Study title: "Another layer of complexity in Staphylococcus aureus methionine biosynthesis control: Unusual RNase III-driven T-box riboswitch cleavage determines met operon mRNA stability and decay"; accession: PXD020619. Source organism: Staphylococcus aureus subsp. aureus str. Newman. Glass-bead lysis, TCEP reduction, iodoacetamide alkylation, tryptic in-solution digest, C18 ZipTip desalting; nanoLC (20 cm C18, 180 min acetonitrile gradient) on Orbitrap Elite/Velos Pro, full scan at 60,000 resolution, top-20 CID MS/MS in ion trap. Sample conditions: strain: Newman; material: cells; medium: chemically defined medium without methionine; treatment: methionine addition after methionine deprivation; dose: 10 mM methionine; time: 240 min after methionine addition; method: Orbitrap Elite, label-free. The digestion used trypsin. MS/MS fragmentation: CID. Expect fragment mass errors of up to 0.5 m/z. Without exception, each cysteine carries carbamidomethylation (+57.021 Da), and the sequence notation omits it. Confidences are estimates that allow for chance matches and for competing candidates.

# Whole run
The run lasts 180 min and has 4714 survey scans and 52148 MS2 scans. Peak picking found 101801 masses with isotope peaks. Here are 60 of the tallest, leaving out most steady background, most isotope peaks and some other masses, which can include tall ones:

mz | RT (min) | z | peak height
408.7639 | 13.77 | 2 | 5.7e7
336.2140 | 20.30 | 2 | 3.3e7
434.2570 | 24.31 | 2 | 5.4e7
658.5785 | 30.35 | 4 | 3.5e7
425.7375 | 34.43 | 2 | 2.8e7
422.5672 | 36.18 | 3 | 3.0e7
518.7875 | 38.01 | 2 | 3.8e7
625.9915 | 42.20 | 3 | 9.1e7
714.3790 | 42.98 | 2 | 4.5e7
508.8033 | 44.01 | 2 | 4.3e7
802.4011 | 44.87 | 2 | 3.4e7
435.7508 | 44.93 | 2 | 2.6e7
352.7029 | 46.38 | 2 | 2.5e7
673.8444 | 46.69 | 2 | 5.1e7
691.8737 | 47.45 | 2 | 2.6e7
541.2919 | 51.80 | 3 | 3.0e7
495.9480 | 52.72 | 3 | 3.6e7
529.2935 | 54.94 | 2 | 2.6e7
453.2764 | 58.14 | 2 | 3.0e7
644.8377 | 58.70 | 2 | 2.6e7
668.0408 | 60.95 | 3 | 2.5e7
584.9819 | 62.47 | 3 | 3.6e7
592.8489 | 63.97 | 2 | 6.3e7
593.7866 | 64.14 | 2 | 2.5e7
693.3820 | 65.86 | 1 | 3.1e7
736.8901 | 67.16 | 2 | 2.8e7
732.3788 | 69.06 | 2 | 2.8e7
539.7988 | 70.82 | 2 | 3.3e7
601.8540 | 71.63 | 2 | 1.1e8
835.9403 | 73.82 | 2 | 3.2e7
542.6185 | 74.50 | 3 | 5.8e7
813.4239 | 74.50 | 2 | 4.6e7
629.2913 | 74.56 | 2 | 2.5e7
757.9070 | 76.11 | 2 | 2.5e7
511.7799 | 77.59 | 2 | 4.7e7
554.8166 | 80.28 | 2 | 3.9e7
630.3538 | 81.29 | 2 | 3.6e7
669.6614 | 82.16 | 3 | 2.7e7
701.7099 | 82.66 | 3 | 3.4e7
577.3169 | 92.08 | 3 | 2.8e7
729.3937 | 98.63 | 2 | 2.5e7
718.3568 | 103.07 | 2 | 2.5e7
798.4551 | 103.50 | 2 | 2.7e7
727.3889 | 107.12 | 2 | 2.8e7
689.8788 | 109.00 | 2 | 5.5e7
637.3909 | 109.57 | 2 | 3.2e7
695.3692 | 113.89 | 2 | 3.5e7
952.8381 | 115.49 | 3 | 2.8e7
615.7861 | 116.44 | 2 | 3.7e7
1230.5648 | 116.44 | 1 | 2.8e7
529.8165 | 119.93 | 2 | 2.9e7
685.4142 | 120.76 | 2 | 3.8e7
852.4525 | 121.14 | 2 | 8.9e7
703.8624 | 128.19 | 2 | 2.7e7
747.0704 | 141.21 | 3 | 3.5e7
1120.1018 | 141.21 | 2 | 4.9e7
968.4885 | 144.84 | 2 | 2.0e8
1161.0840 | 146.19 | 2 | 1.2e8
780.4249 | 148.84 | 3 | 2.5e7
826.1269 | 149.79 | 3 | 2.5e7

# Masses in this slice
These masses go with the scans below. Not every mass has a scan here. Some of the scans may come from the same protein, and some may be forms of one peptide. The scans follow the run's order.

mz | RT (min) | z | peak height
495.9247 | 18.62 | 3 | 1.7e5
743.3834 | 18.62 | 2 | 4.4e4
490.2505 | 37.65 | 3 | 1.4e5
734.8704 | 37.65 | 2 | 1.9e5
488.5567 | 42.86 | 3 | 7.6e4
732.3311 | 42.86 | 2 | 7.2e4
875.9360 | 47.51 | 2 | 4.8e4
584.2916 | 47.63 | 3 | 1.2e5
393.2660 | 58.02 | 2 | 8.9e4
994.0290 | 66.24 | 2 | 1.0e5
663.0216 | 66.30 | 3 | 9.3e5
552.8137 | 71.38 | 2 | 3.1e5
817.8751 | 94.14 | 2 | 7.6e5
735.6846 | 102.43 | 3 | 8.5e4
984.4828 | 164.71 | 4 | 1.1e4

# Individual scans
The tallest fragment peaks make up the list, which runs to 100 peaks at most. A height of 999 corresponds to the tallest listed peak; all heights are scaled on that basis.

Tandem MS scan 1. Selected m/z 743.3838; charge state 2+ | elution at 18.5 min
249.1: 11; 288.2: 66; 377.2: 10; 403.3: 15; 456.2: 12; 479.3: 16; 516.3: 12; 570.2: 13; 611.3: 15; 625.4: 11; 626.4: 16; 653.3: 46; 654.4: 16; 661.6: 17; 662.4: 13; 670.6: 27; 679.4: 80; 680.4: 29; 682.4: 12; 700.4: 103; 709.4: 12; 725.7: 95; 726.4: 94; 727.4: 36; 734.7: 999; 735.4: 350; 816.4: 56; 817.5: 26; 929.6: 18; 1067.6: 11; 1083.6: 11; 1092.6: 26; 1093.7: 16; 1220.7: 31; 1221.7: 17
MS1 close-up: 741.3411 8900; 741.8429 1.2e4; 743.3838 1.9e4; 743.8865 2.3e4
Peptide candidates:
- QHQYIYHIGQAK (near certain)
From: Uncharacterized protein (NWMN_2348, A0A0H3KAA6)
Ion assignments: {"y4": 403.3, "y11++": 679.4, "prec-H2O++": 734.7, "b8": 1083.6, "y9": 1092.6, "y9 isotope": 1093.7, "y10": 1220.7, "y10 isotope": 1221.7}

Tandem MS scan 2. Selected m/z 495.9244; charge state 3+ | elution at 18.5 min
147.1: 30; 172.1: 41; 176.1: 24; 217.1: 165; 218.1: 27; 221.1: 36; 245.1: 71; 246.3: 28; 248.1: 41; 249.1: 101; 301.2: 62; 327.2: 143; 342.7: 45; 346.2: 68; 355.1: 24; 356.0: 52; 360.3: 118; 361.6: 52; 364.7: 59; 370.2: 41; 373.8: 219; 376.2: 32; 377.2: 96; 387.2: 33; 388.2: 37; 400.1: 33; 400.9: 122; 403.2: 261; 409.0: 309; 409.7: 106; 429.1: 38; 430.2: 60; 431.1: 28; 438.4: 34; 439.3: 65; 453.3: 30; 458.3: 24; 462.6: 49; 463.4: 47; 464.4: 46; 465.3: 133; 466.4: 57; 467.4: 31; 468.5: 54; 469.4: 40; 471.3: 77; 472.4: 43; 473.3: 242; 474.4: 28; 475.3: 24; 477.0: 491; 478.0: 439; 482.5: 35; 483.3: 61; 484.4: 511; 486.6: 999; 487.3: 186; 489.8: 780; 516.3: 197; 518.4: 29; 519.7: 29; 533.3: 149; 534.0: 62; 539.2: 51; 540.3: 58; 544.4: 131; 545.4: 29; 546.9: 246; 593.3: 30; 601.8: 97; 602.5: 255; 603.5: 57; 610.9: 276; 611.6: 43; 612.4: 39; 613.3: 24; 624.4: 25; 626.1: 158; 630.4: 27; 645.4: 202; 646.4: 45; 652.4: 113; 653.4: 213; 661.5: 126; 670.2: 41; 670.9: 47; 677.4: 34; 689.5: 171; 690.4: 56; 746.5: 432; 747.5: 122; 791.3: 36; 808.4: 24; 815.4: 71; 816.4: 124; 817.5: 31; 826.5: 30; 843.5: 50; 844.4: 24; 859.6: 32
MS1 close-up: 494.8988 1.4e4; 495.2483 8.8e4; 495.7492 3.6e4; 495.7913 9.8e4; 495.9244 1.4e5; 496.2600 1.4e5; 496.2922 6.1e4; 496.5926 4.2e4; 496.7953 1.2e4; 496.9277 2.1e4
Peptide candidates:
- QHQYIYHIGQAK (near certain)
From: Uncharacterized protein (NWMN_2348, A0A0H3KAA6)
Ion assignments: {"y1": 147.1, "b2-NH3": 249.1, "y6++": 327.2, "y3": 346.2, "b3-NH3": 377.2, "y4": 403.2, "y7++": 409.0, "y8++": 465.3, "b7-H2O++": 477.0, "prec-H2O+++": 489.8, "y5": 516.3, "b8-H2O++": 533.3, "y9++": 546.9, "y10++": 610.9, "b10-H2O++": 626.1, "b5-H2O": 652.4, "y6": 653.4, "b11-H2O++": 661.5, "y7": 816.4, "y7 isotope": 817.5}

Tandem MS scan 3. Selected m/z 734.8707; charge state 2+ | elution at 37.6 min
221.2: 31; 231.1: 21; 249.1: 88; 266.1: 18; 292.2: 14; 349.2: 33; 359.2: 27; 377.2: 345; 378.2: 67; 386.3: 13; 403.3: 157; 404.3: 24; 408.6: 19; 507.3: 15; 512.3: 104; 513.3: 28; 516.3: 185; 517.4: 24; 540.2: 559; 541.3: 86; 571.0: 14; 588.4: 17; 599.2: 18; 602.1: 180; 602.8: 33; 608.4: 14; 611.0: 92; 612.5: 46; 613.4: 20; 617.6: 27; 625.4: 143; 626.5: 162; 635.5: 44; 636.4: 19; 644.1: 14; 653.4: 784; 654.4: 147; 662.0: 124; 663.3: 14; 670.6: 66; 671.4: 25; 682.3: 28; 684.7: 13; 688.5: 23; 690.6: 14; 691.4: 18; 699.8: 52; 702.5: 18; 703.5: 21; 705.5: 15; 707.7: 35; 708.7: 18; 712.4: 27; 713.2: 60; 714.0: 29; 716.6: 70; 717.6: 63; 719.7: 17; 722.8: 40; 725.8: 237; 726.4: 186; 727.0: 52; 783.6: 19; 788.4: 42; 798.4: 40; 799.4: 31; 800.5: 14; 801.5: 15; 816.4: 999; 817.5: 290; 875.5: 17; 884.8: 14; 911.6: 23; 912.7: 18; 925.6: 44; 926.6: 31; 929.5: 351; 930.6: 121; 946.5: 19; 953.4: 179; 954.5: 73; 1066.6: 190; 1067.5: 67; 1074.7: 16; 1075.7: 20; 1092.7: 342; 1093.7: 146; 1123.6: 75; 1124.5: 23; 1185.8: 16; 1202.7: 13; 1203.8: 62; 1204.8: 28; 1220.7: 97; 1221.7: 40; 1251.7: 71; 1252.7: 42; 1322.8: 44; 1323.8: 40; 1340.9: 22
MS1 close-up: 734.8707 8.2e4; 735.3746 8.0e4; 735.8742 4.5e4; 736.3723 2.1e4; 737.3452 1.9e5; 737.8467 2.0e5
Against scan 2, this peptide measures about 17.02 Da lighter. The peaks in common include that scan's y4, y5, y7 and y10++.
Peptide candidates:
- (-17.03)-QHQYIYHIGQAK (near certain)
From: Uncharacterized protein (NWMN_2348, A0A0H3KAA6)
Ion assignments: {"a2": 221.2, "b2-H2O": 231.1, "b2": 249.1, "a3": 349.2, "b3-H2O": 359.2, "b3": 377.2, "b3 isotope": 378.2, "y4": 403.3, "y4 isotope": 404.3, "a4": 512.3, "y5": 516.3, "y5 isotope": 517.4, "b4": 540.2, "b4 isotope": 541.3, "y10++": 611.0, "a5": 625.4, "b10++": 626.5, "y6 or b5": 653.4, "b11++": 662.0, "prec-H2O++": 725.8, "a6": 788.4, "b6-H2O": 798.4, "y7": 816.4, "y7 isotope": 817.5, "y8-H2O": 911.6, "y8": 929.5, "y8 isotope": 930.6, "b7": 953.4, "b7 isotope": 954.5, "b8": 1066.6, "b8 isotope": 1067.5, "y9": 1092.7, "y9 isotope": 1093.7, "b9": 1123.6, "b9 isotope": 1124.5, "y10": 1220.7, "y10 isotope": 1221.7, "b10": 1251.7, "b10 isotope": 1252.7, "b11": 1322.8, "b11 isotope": 1323.8}

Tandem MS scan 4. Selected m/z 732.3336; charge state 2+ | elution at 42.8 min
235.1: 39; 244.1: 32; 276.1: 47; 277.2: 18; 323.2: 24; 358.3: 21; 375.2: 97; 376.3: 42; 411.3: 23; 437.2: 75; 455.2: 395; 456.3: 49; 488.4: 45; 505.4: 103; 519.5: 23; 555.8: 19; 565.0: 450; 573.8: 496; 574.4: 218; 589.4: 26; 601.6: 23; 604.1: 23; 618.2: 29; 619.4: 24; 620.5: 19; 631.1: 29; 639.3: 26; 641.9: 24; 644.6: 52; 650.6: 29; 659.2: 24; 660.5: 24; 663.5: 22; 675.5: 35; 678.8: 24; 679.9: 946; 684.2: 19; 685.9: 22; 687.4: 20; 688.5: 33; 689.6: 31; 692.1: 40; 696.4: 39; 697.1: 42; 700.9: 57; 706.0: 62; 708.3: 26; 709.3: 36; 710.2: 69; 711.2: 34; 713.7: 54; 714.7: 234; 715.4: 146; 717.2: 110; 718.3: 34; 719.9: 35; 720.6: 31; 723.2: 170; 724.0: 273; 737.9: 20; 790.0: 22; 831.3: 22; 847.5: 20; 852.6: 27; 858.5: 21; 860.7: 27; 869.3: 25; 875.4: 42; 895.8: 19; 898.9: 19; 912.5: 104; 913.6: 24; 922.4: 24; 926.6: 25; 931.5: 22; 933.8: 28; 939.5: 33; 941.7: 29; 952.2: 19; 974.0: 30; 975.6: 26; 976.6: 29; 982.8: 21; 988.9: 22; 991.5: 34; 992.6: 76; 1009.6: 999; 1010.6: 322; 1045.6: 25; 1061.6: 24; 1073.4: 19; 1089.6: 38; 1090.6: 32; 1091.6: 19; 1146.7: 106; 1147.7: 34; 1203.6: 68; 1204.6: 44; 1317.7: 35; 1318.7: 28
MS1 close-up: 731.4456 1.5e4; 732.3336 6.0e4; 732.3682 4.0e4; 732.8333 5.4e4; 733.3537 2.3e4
Peptide candidates:
- WMHPCYTLNNK (near certain)
From: Uncharacterized protein (NWMN_2348, A0A0H3KAA6)
Ion assignments: {"y3-NH3": 358.3, "y3": 375.2, "b3-H2O": 437.2, "b3": 455.2, "b3 isotope": 456.3, "y4": 488.4, "y8++": 505.4, "y9-H2O++": 565.0, "y9++": 573.8, "y5": 589.4, "prec-H2O++": 723.2, "b6": 875.4, "y7": 912.5, "y7 isotope": 913.6, "b7": 976.6, "y8-H2O": 991.5, "y8-NH3": 992.6, "y8": 1009.6, "y8 isotope": 1010.6, "b8": 1089.6, "b8 isotope": 1090.6, "y9": 1146.7, "y9 isotope": 1147.7, "b9": 1203.6, "b9 isotope": 1204.6, "b10": 1317.7, "b10 isotope": 1318.7}

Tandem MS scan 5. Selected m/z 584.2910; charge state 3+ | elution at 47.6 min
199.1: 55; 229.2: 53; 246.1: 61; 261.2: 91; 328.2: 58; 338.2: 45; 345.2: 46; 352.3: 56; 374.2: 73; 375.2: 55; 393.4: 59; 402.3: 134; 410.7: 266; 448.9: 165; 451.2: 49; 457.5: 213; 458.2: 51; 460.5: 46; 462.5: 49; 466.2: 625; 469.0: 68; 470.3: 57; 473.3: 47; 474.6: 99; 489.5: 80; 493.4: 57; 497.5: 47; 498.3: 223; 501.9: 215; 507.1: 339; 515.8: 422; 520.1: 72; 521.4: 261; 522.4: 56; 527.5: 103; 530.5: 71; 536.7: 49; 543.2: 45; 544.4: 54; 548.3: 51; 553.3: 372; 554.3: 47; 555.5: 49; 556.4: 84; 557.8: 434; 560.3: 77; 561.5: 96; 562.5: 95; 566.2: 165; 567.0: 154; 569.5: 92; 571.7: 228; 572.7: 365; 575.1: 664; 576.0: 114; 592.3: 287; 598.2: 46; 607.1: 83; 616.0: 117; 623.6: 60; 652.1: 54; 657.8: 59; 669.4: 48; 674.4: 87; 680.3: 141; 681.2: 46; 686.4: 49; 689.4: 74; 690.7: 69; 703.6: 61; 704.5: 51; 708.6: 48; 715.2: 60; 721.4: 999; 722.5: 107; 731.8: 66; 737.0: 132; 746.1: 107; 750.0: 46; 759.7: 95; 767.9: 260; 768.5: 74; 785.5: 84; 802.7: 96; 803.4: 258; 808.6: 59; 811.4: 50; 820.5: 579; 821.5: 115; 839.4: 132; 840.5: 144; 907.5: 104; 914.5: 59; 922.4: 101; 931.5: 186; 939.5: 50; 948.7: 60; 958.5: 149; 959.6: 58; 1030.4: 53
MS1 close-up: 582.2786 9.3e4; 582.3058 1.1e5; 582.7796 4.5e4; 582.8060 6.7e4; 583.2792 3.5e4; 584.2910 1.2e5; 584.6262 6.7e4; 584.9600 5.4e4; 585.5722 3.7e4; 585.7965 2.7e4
Peptide candidates:
- SEKQSNEQVEAFLNK (near certain)
From: Uncharacterized protein (NWMN_2348, A0A0H3KAA6)
Ion assignments: {"b2-H2O": 199.1, "y2": 261.2, "b3": 345.2, "y3": 374.2, "y7++": 410.7, "b8++": 466.2, "b4": 473.3, "y8++": 474.6, "b9++": 515.8, "y4": 521.4, "y4 isotope": 522.4, "b5": 560.3, "y5": 592.3, "b11++": 616.0, "b6": 674.4, "b12-H2O++": 680.3, "b12++": 689.4, "y6": 721.4, "y6 isotope": 722.5, "b13-H2O++": 737.0, "b13++": 746.1, "y13++": 767.9, "y7": 820.5, "y7 isotope": 821.5, "b8 or y8-NH3": 931.5, "y8": 948.7, "b9": 1030.4}

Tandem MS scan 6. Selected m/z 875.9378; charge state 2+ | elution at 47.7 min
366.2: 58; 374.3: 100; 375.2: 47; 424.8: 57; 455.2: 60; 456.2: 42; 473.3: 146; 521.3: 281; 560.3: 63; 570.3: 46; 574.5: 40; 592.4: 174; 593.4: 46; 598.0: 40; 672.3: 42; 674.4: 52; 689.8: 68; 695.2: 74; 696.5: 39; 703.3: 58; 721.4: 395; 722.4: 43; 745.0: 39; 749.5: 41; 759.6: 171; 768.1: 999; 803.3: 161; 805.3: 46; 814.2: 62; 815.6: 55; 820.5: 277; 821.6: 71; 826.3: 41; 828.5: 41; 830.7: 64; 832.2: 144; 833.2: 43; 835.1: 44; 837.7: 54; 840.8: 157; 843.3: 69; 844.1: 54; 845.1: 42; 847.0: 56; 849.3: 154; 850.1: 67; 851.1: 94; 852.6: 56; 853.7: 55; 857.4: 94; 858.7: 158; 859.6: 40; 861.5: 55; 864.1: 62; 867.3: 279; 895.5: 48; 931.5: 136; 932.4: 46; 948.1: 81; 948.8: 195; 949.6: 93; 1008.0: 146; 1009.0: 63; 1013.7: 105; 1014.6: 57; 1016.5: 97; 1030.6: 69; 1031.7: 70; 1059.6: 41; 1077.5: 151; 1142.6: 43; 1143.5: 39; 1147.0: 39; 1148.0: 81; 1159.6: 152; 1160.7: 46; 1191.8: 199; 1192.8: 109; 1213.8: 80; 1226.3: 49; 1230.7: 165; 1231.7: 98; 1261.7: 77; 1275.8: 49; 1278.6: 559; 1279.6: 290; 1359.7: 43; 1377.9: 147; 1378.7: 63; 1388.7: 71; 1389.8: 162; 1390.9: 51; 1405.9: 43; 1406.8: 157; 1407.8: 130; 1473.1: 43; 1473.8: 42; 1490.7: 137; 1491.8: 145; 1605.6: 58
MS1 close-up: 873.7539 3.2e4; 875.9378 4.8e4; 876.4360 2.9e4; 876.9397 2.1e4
The same neutral mass as scan 5, at another charge and at about the same time. The peaks in common include scan 5's b9, y3, y4, y5, y6, y7, y8 and y13++.
Peptide candidates:
- SEKQSNEQVEAFLNK (near certain)
From: Uncharacterized protein (NWMN_2348, A0A0H3KAA6)
Ion assignments: {"y3": 374.3, "b4-H2O": 455.2, "b4": 473.3, "y4": 521.3, "b5": 560.3, "y5-H2O": 574.5, "y5": 592.4, "y5 isotope": 593.4, "b6": 674.4, "y6-H2O": 703.3, "y6": 721.4, "y6 isotope": 722.4, "y13++": 768.1, "b7": 803.3, "y7": 820.5, "y7 isotope": 821.6, "prec-H2O++": 867.3, "b8": 931.5, "b8 isotope": 932.4, "y8": 948.8, "y8 isotope": 949.6, "b9": 1030.6, "y9-H2O": 1059.6, "y9": 1077.5, "b10-NH3": 1142.6, "b10-NH3 isotope": 1143.5, "b10": 1159.6, "b10 isotope": 1160.7, "y10": 1191.8, "y10 isotope": 1192.8, "b11": 1230.7, "b11 isotope": 1231.7, "y11-NH3": 1261.7, "y11": 1278.6, "y11 isotope": 1279.6, "b12-H2O": 1359.7, "b12": 1377.9, "b12 isotope": 1378.7, "y12-H2O": 1388.7, "y12": 1406.8, "y12 isotope": 1407.8, "b13-NH3": 1473.8, "b13": 1490.7, "b13 isotope": 1491.8}

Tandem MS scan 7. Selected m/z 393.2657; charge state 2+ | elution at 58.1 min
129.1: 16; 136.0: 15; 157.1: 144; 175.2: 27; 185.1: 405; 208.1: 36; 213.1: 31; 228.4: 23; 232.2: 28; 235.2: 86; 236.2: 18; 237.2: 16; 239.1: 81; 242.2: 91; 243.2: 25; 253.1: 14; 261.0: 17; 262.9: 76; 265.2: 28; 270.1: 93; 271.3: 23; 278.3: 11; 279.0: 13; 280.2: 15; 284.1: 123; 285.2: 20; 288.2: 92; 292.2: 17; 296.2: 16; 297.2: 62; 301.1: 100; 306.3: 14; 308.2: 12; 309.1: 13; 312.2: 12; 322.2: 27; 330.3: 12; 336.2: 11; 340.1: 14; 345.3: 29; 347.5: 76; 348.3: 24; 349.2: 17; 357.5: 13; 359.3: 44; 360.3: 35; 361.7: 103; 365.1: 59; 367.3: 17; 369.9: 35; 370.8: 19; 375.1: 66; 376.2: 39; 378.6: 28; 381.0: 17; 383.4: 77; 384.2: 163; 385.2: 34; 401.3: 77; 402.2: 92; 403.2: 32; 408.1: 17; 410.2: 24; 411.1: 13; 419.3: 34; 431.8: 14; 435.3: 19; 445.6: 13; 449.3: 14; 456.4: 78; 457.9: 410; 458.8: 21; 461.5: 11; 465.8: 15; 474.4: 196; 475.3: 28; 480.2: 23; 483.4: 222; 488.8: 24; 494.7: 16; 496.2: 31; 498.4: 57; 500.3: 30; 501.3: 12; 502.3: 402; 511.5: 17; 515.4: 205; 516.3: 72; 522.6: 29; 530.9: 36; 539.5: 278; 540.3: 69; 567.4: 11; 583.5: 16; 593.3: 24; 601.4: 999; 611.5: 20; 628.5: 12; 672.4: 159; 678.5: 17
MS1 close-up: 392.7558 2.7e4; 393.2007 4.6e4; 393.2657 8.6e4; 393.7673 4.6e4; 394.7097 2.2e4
Peptide candidates:
- IAVTLIR (near certain)
From: Uncharacterized protein (NWMN_0660, A0A0H3K7F8)
Ion assignments: {"y1-H2O or a2": 157.1, "y1": 175.2, "b2": 185.1, "y2-H2O": 270.1, "b3": 284.1, "y2": 288.2, "y5++": 301.1, "y3": 401.3, "b5": 498.4, "y4": 502.3, "b6-H2O": 593.3, "y5": 601.4, "y6": 672.4}

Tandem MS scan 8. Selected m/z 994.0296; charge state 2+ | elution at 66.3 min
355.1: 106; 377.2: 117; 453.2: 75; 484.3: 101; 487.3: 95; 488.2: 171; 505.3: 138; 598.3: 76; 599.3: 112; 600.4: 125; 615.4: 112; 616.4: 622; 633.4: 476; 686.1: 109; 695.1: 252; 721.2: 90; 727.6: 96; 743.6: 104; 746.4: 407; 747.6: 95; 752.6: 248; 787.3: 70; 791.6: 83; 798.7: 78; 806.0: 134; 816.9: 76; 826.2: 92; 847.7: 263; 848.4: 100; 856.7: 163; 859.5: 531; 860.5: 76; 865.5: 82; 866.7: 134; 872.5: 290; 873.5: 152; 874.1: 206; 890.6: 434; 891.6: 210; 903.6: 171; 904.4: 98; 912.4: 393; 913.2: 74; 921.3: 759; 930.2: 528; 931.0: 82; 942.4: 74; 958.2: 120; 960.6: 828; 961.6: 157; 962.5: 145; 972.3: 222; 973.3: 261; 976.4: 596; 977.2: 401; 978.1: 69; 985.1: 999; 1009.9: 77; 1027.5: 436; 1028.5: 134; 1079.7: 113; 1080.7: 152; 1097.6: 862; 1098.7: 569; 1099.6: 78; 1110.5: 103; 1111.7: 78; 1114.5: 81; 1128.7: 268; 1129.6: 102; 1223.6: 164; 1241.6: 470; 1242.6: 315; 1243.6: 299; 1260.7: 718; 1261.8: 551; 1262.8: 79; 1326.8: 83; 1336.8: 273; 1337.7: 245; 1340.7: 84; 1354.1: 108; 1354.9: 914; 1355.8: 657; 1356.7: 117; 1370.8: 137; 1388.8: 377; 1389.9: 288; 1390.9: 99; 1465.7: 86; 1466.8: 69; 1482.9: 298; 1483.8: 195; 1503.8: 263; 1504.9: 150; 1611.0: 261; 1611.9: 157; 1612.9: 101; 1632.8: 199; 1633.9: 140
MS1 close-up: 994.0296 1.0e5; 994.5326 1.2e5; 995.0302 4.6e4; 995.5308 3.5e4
Peptide candidates:
- GAILEDKYHTLIQQTEK (near certain)
From: Uncharacterized protein (NWMN_2348, A0A0H3KAA6)
Ion assignments: {"y3": 377.2, "b5": 484.3, "y4-NH3": 488.2, "y4": 505.3, "b6": 599.3, "y5-H2O": 615.4, "y5": 633.4, "y11++": 695.1, "y6": 746.4, "y6 isotope": 747.6, "y12++": 752.6, "y13++": 816.9, "y7": 859.5, "y7 isotope": 860.5, "b8-H2O": 872.5, "b8": 890.6, "b8 isotope": 891.6, "b16++ or y15-H2O++": 921.3, "y15++": 930.2, "y8-H2O": 942.4, "y8": 960.6, "y8 isotope": 961.6, "prec-H2O++": 985.1, "b9": 1027.5, "b9 isotope": 1028.5, "y9": 1097.6, "y9 isotope": 1098.7, "b10": 1128.7, "b10 isotope": 1129.6, "b11-H2O": 1223.6, "b11": 1241.6, "b11 isotope": 1242.6, "y10": 1260.7, "y10 isotope": 1261.8, "a12": 1326.8, "b12-H2O": 1336.8, "b12": 1354.9, "b12 isotope": 1355.8, "y11-H2O": 1370.8, "y11": 1388.8, "y11 isotope": 1389.9, "b13-NH3": 1465.7, "b13-NH3 isotope": 1466.8, "b13": 1482.9, "b13 isotope": 1483.8, "y12": 1503.8, "y12 isotope": 1504.9, "b14": 1611.0, "b14 isotope": 1611.9, "y13": 1632.8, "y13 isotope": 1633.9}

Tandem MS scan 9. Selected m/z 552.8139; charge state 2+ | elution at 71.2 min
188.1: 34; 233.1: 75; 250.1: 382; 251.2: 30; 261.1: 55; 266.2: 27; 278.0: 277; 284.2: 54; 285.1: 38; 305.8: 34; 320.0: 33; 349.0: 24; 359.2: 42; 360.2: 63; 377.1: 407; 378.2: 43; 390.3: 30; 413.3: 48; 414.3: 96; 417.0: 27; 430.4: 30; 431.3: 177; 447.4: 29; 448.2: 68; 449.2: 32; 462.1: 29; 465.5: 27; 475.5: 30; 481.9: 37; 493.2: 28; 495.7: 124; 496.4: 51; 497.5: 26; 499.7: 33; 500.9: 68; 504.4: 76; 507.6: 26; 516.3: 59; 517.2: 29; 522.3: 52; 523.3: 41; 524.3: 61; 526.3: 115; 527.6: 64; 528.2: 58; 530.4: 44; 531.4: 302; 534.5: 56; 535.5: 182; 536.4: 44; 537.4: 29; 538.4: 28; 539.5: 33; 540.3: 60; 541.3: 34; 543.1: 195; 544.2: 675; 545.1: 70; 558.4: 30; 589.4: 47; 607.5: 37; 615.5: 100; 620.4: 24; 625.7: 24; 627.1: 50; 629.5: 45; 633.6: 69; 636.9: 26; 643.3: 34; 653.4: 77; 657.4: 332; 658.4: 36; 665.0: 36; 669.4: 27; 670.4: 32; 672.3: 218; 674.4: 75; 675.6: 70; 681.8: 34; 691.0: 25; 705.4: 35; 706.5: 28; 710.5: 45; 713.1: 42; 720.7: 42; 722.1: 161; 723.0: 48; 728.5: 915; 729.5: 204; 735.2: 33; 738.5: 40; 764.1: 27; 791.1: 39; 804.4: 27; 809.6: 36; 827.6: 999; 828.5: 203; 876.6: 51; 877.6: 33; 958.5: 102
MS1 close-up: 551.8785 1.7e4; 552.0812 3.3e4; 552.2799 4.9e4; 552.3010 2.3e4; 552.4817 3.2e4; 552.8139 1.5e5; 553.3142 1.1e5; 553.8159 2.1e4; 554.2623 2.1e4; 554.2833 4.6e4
Peptide candidates:
- NYVALLFHK (near certain)
From: Uncharacterized protein (NWMN_2348, A0A0H3KAA6)
Ion assignments: {"a2": 250.1, "b2-NH3": 261.1, "b2": 278.0, "y2": 284.2, "b3-H2O": 359.2, "b3-NH3": 360.2, "b3": 377.1, "b3 isotope": 378.2, "y7++ or y3-NH3": 414.3, "y3": 431.3, "b4": 448.2, "y8++": 495.7, "y4-H2O": 526.3, "y5": 657.4, "y5 isotope": 658.4, "b6": 674.4, "y6": 728.5, "y6 isotope": 729.5, "b7-NH3": 804.4, "y7": 827.6, "y7 isotope": 828.5, "b8": 958.5}

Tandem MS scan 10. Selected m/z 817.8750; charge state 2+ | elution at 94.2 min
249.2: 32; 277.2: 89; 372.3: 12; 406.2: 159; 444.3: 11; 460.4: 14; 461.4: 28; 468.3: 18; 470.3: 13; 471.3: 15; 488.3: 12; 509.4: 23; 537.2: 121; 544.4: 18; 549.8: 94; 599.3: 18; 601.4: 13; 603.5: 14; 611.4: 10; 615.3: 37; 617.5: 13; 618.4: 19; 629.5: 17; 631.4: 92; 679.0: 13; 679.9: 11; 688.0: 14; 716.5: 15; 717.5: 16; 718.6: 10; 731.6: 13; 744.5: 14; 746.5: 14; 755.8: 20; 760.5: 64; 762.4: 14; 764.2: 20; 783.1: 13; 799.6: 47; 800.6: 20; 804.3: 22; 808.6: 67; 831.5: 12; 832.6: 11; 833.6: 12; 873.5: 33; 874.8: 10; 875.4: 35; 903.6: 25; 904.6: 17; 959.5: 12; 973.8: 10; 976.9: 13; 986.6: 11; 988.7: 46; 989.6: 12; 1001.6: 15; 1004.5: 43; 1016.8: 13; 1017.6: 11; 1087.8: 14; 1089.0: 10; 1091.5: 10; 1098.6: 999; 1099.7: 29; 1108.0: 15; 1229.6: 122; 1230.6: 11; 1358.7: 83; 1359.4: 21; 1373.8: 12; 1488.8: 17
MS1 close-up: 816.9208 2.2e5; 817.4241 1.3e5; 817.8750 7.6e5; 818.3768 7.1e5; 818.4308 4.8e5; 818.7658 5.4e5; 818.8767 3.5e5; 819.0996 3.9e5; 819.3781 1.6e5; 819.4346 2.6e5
Peptide candidates:
- FEEMPQLESSFYK (near certain)
From: Uncharacterized protein (NWMN_2348, A0A0H3KAA6)
Ion assignments: {"a2": 249.2, "b2": 277.2, "b3": 406.2, "a4": 509.4, "b4": 537.2, "y9++": 549.8, "y10++": 615.3, "y5": 631.4, "y6": 760.5, "y7": 873.5, "b7": 875.4, "b8": 1004.5, "y9": 1098.6, "y9 isotope": 1099.7, "y10": 1229.6, "y10 isotope": 1230.6, "y11": 1358.7}

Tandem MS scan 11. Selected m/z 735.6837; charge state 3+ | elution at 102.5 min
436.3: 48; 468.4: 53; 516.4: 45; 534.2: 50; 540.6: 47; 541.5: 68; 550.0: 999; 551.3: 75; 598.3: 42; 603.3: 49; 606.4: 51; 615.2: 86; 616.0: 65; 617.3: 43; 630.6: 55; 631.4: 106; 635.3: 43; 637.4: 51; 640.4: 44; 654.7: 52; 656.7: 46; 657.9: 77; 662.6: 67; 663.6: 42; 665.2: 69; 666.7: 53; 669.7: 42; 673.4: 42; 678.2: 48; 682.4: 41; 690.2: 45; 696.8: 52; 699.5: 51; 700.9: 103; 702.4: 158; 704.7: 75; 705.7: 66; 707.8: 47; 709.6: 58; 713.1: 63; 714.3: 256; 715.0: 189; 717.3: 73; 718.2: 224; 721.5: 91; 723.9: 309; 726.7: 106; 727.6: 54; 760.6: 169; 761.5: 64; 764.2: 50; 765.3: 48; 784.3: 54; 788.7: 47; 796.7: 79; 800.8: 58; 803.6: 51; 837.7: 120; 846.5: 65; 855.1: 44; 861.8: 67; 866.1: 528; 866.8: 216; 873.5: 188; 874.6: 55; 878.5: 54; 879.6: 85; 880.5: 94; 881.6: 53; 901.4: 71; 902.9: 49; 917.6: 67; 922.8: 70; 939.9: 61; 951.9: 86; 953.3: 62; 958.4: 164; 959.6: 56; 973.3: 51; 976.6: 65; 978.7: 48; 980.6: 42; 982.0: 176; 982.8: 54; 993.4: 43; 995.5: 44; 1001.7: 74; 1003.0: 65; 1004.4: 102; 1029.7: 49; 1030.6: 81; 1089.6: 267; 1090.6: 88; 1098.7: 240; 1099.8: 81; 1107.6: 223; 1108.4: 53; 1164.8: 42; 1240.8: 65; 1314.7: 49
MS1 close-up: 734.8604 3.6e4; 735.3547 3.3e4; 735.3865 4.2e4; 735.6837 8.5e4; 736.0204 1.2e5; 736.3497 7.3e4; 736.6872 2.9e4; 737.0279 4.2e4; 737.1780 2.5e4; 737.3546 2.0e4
Compared with scan 10, this peptide measures about 570.29 Da heavier. The peaks in common include scan 10's y5, y6, y7, y9 and y9++. Moved by the same mass: that scan's b3 to 976.6 (b8 here), b4 to 1107.6 (b9 here).
Peptide candidates:
- ELEAKFEEMPQLESSFYK (near certain)
From: Uncharacterized protein (NWMN_2348, A0A0H3KAA6)
Ion assignments: {"y9++": 550.0, "y5": 631.4, "b6": 718.2, "y6": 760.6, "y6 isotope": 761.5, "b15-H2O++": 866.1, "y7": 873.5, "y7 isotope": 874.6, "b8-H2O": 958.4, "b8": 976.6, "y16++": 982.0, "y8": 1001.7, "b9-H2O": 1089.6, "b9-H2O isotope": 1090.6, "y9": 1098.7, "y9 isotope": 1099.8, "b9": 1107.6, "b9 isotope": 1108.4}

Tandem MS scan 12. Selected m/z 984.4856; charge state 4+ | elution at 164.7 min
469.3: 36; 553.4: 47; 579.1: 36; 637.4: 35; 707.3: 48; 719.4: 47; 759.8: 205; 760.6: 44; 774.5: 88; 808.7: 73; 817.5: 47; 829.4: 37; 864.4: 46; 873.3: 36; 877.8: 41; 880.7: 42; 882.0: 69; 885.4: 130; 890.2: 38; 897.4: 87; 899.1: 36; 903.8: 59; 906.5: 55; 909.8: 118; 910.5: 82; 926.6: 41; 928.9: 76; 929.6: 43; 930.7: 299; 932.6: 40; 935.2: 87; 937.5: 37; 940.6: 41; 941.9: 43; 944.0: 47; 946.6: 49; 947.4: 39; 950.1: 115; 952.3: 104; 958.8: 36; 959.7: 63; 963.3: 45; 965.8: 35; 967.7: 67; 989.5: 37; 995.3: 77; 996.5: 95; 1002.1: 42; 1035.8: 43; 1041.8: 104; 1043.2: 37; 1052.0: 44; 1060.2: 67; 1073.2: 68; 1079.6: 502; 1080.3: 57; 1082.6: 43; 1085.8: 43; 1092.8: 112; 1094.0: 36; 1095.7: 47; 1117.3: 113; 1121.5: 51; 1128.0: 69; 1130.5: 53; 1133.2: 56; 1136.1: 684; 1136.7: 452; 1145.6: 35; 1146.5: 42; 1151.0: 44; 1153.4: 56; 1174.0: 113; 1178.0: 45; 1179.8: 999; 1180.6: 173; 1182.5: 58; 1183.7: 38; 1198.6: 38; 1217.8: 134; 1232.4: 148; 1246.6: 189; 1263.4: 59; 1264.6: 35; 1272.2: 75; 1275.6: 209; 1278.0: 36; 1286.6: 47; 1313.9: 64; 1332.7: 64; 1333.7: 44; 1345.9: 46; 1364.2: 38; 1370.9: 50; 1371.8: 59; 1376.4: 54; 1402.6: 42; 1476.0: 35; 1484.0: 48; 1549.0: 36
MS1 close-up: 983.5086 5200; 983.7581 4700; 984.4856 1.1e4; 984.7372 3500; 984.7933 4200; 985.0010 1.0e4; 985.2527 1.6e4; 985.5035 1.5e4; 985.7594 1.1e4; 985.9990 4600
Peptide candidates: unknown

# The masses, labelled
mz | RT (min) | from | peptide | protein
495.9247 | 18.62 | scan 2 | QHQYIYHIGQAK | Uncharacterized protein (A0A0H3KAA6)
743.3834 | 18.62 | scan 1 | QHQYIYHIGQAK | Uncharacterized protein (A0A0H3KAA6)
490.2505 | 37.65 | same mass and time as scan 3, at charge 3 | (-17.03)-QHQYIYHIGQAK | Uncharacterized protein (A0A0H3KAA6)
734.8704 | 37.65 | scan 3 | (-17.03)-QHQYIYHIGQAK | Uncharacterized protein (A0A0H3KAA6)
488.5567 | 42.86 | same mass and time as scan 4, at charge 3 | WMHPCYTLNNK | Uncharacterized protein (A0A0H3KAA6)
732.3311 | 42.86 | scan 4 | WMHPCYTLNNK | Uncharacterized protein (A0A0H3KAA6)
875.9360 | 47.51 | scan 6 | SEKQSNEQVEAFLNK | Uncharacterized protein (A0A0H3KAA6)
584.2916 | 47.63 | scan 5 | SEKQSNEQVEAFLNK | Uncharacterized protein (A0A0H3KAA6)
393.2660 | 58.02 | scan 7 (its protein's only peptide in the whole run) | IAVTLIR | Uncharacterized protein (A0A0H3K7F8) (rests on one peptide)
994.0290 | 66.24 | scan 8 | GAILEDKYHTLIQQTEK | Uncharacterized protein (A0A0H3KAA6)
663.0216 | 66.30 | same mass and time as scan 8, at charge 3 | GAILEDKYHTLIQQTEK | Uncharacterized protein (A0A0H3KAA6)
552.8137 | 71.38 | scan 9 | NYVALLFHK | Uncharacterized protein (A0A0H3KAA6)
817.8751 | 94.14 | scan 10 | FEEMPQLESSFYK | Uncharacterized protein (A0A0H3KAA6)
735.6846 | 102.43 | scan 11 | ELEAKFEEMPQLESSFYK | Uncharacterized protein (A0A0H3KAA6)
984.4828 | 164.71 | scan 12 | unknown | -

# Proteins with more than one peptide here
- Scans 1, 2, 3, 4, 5, 6, 8, 9, 10 and 11: 7 peptides of Uncharacterized protein (NWMN_2348, A0A0H3KAA6). These scans cover residues 2-16, 43-53, 63-88, 140-157 and 163-174 of its 199 residues.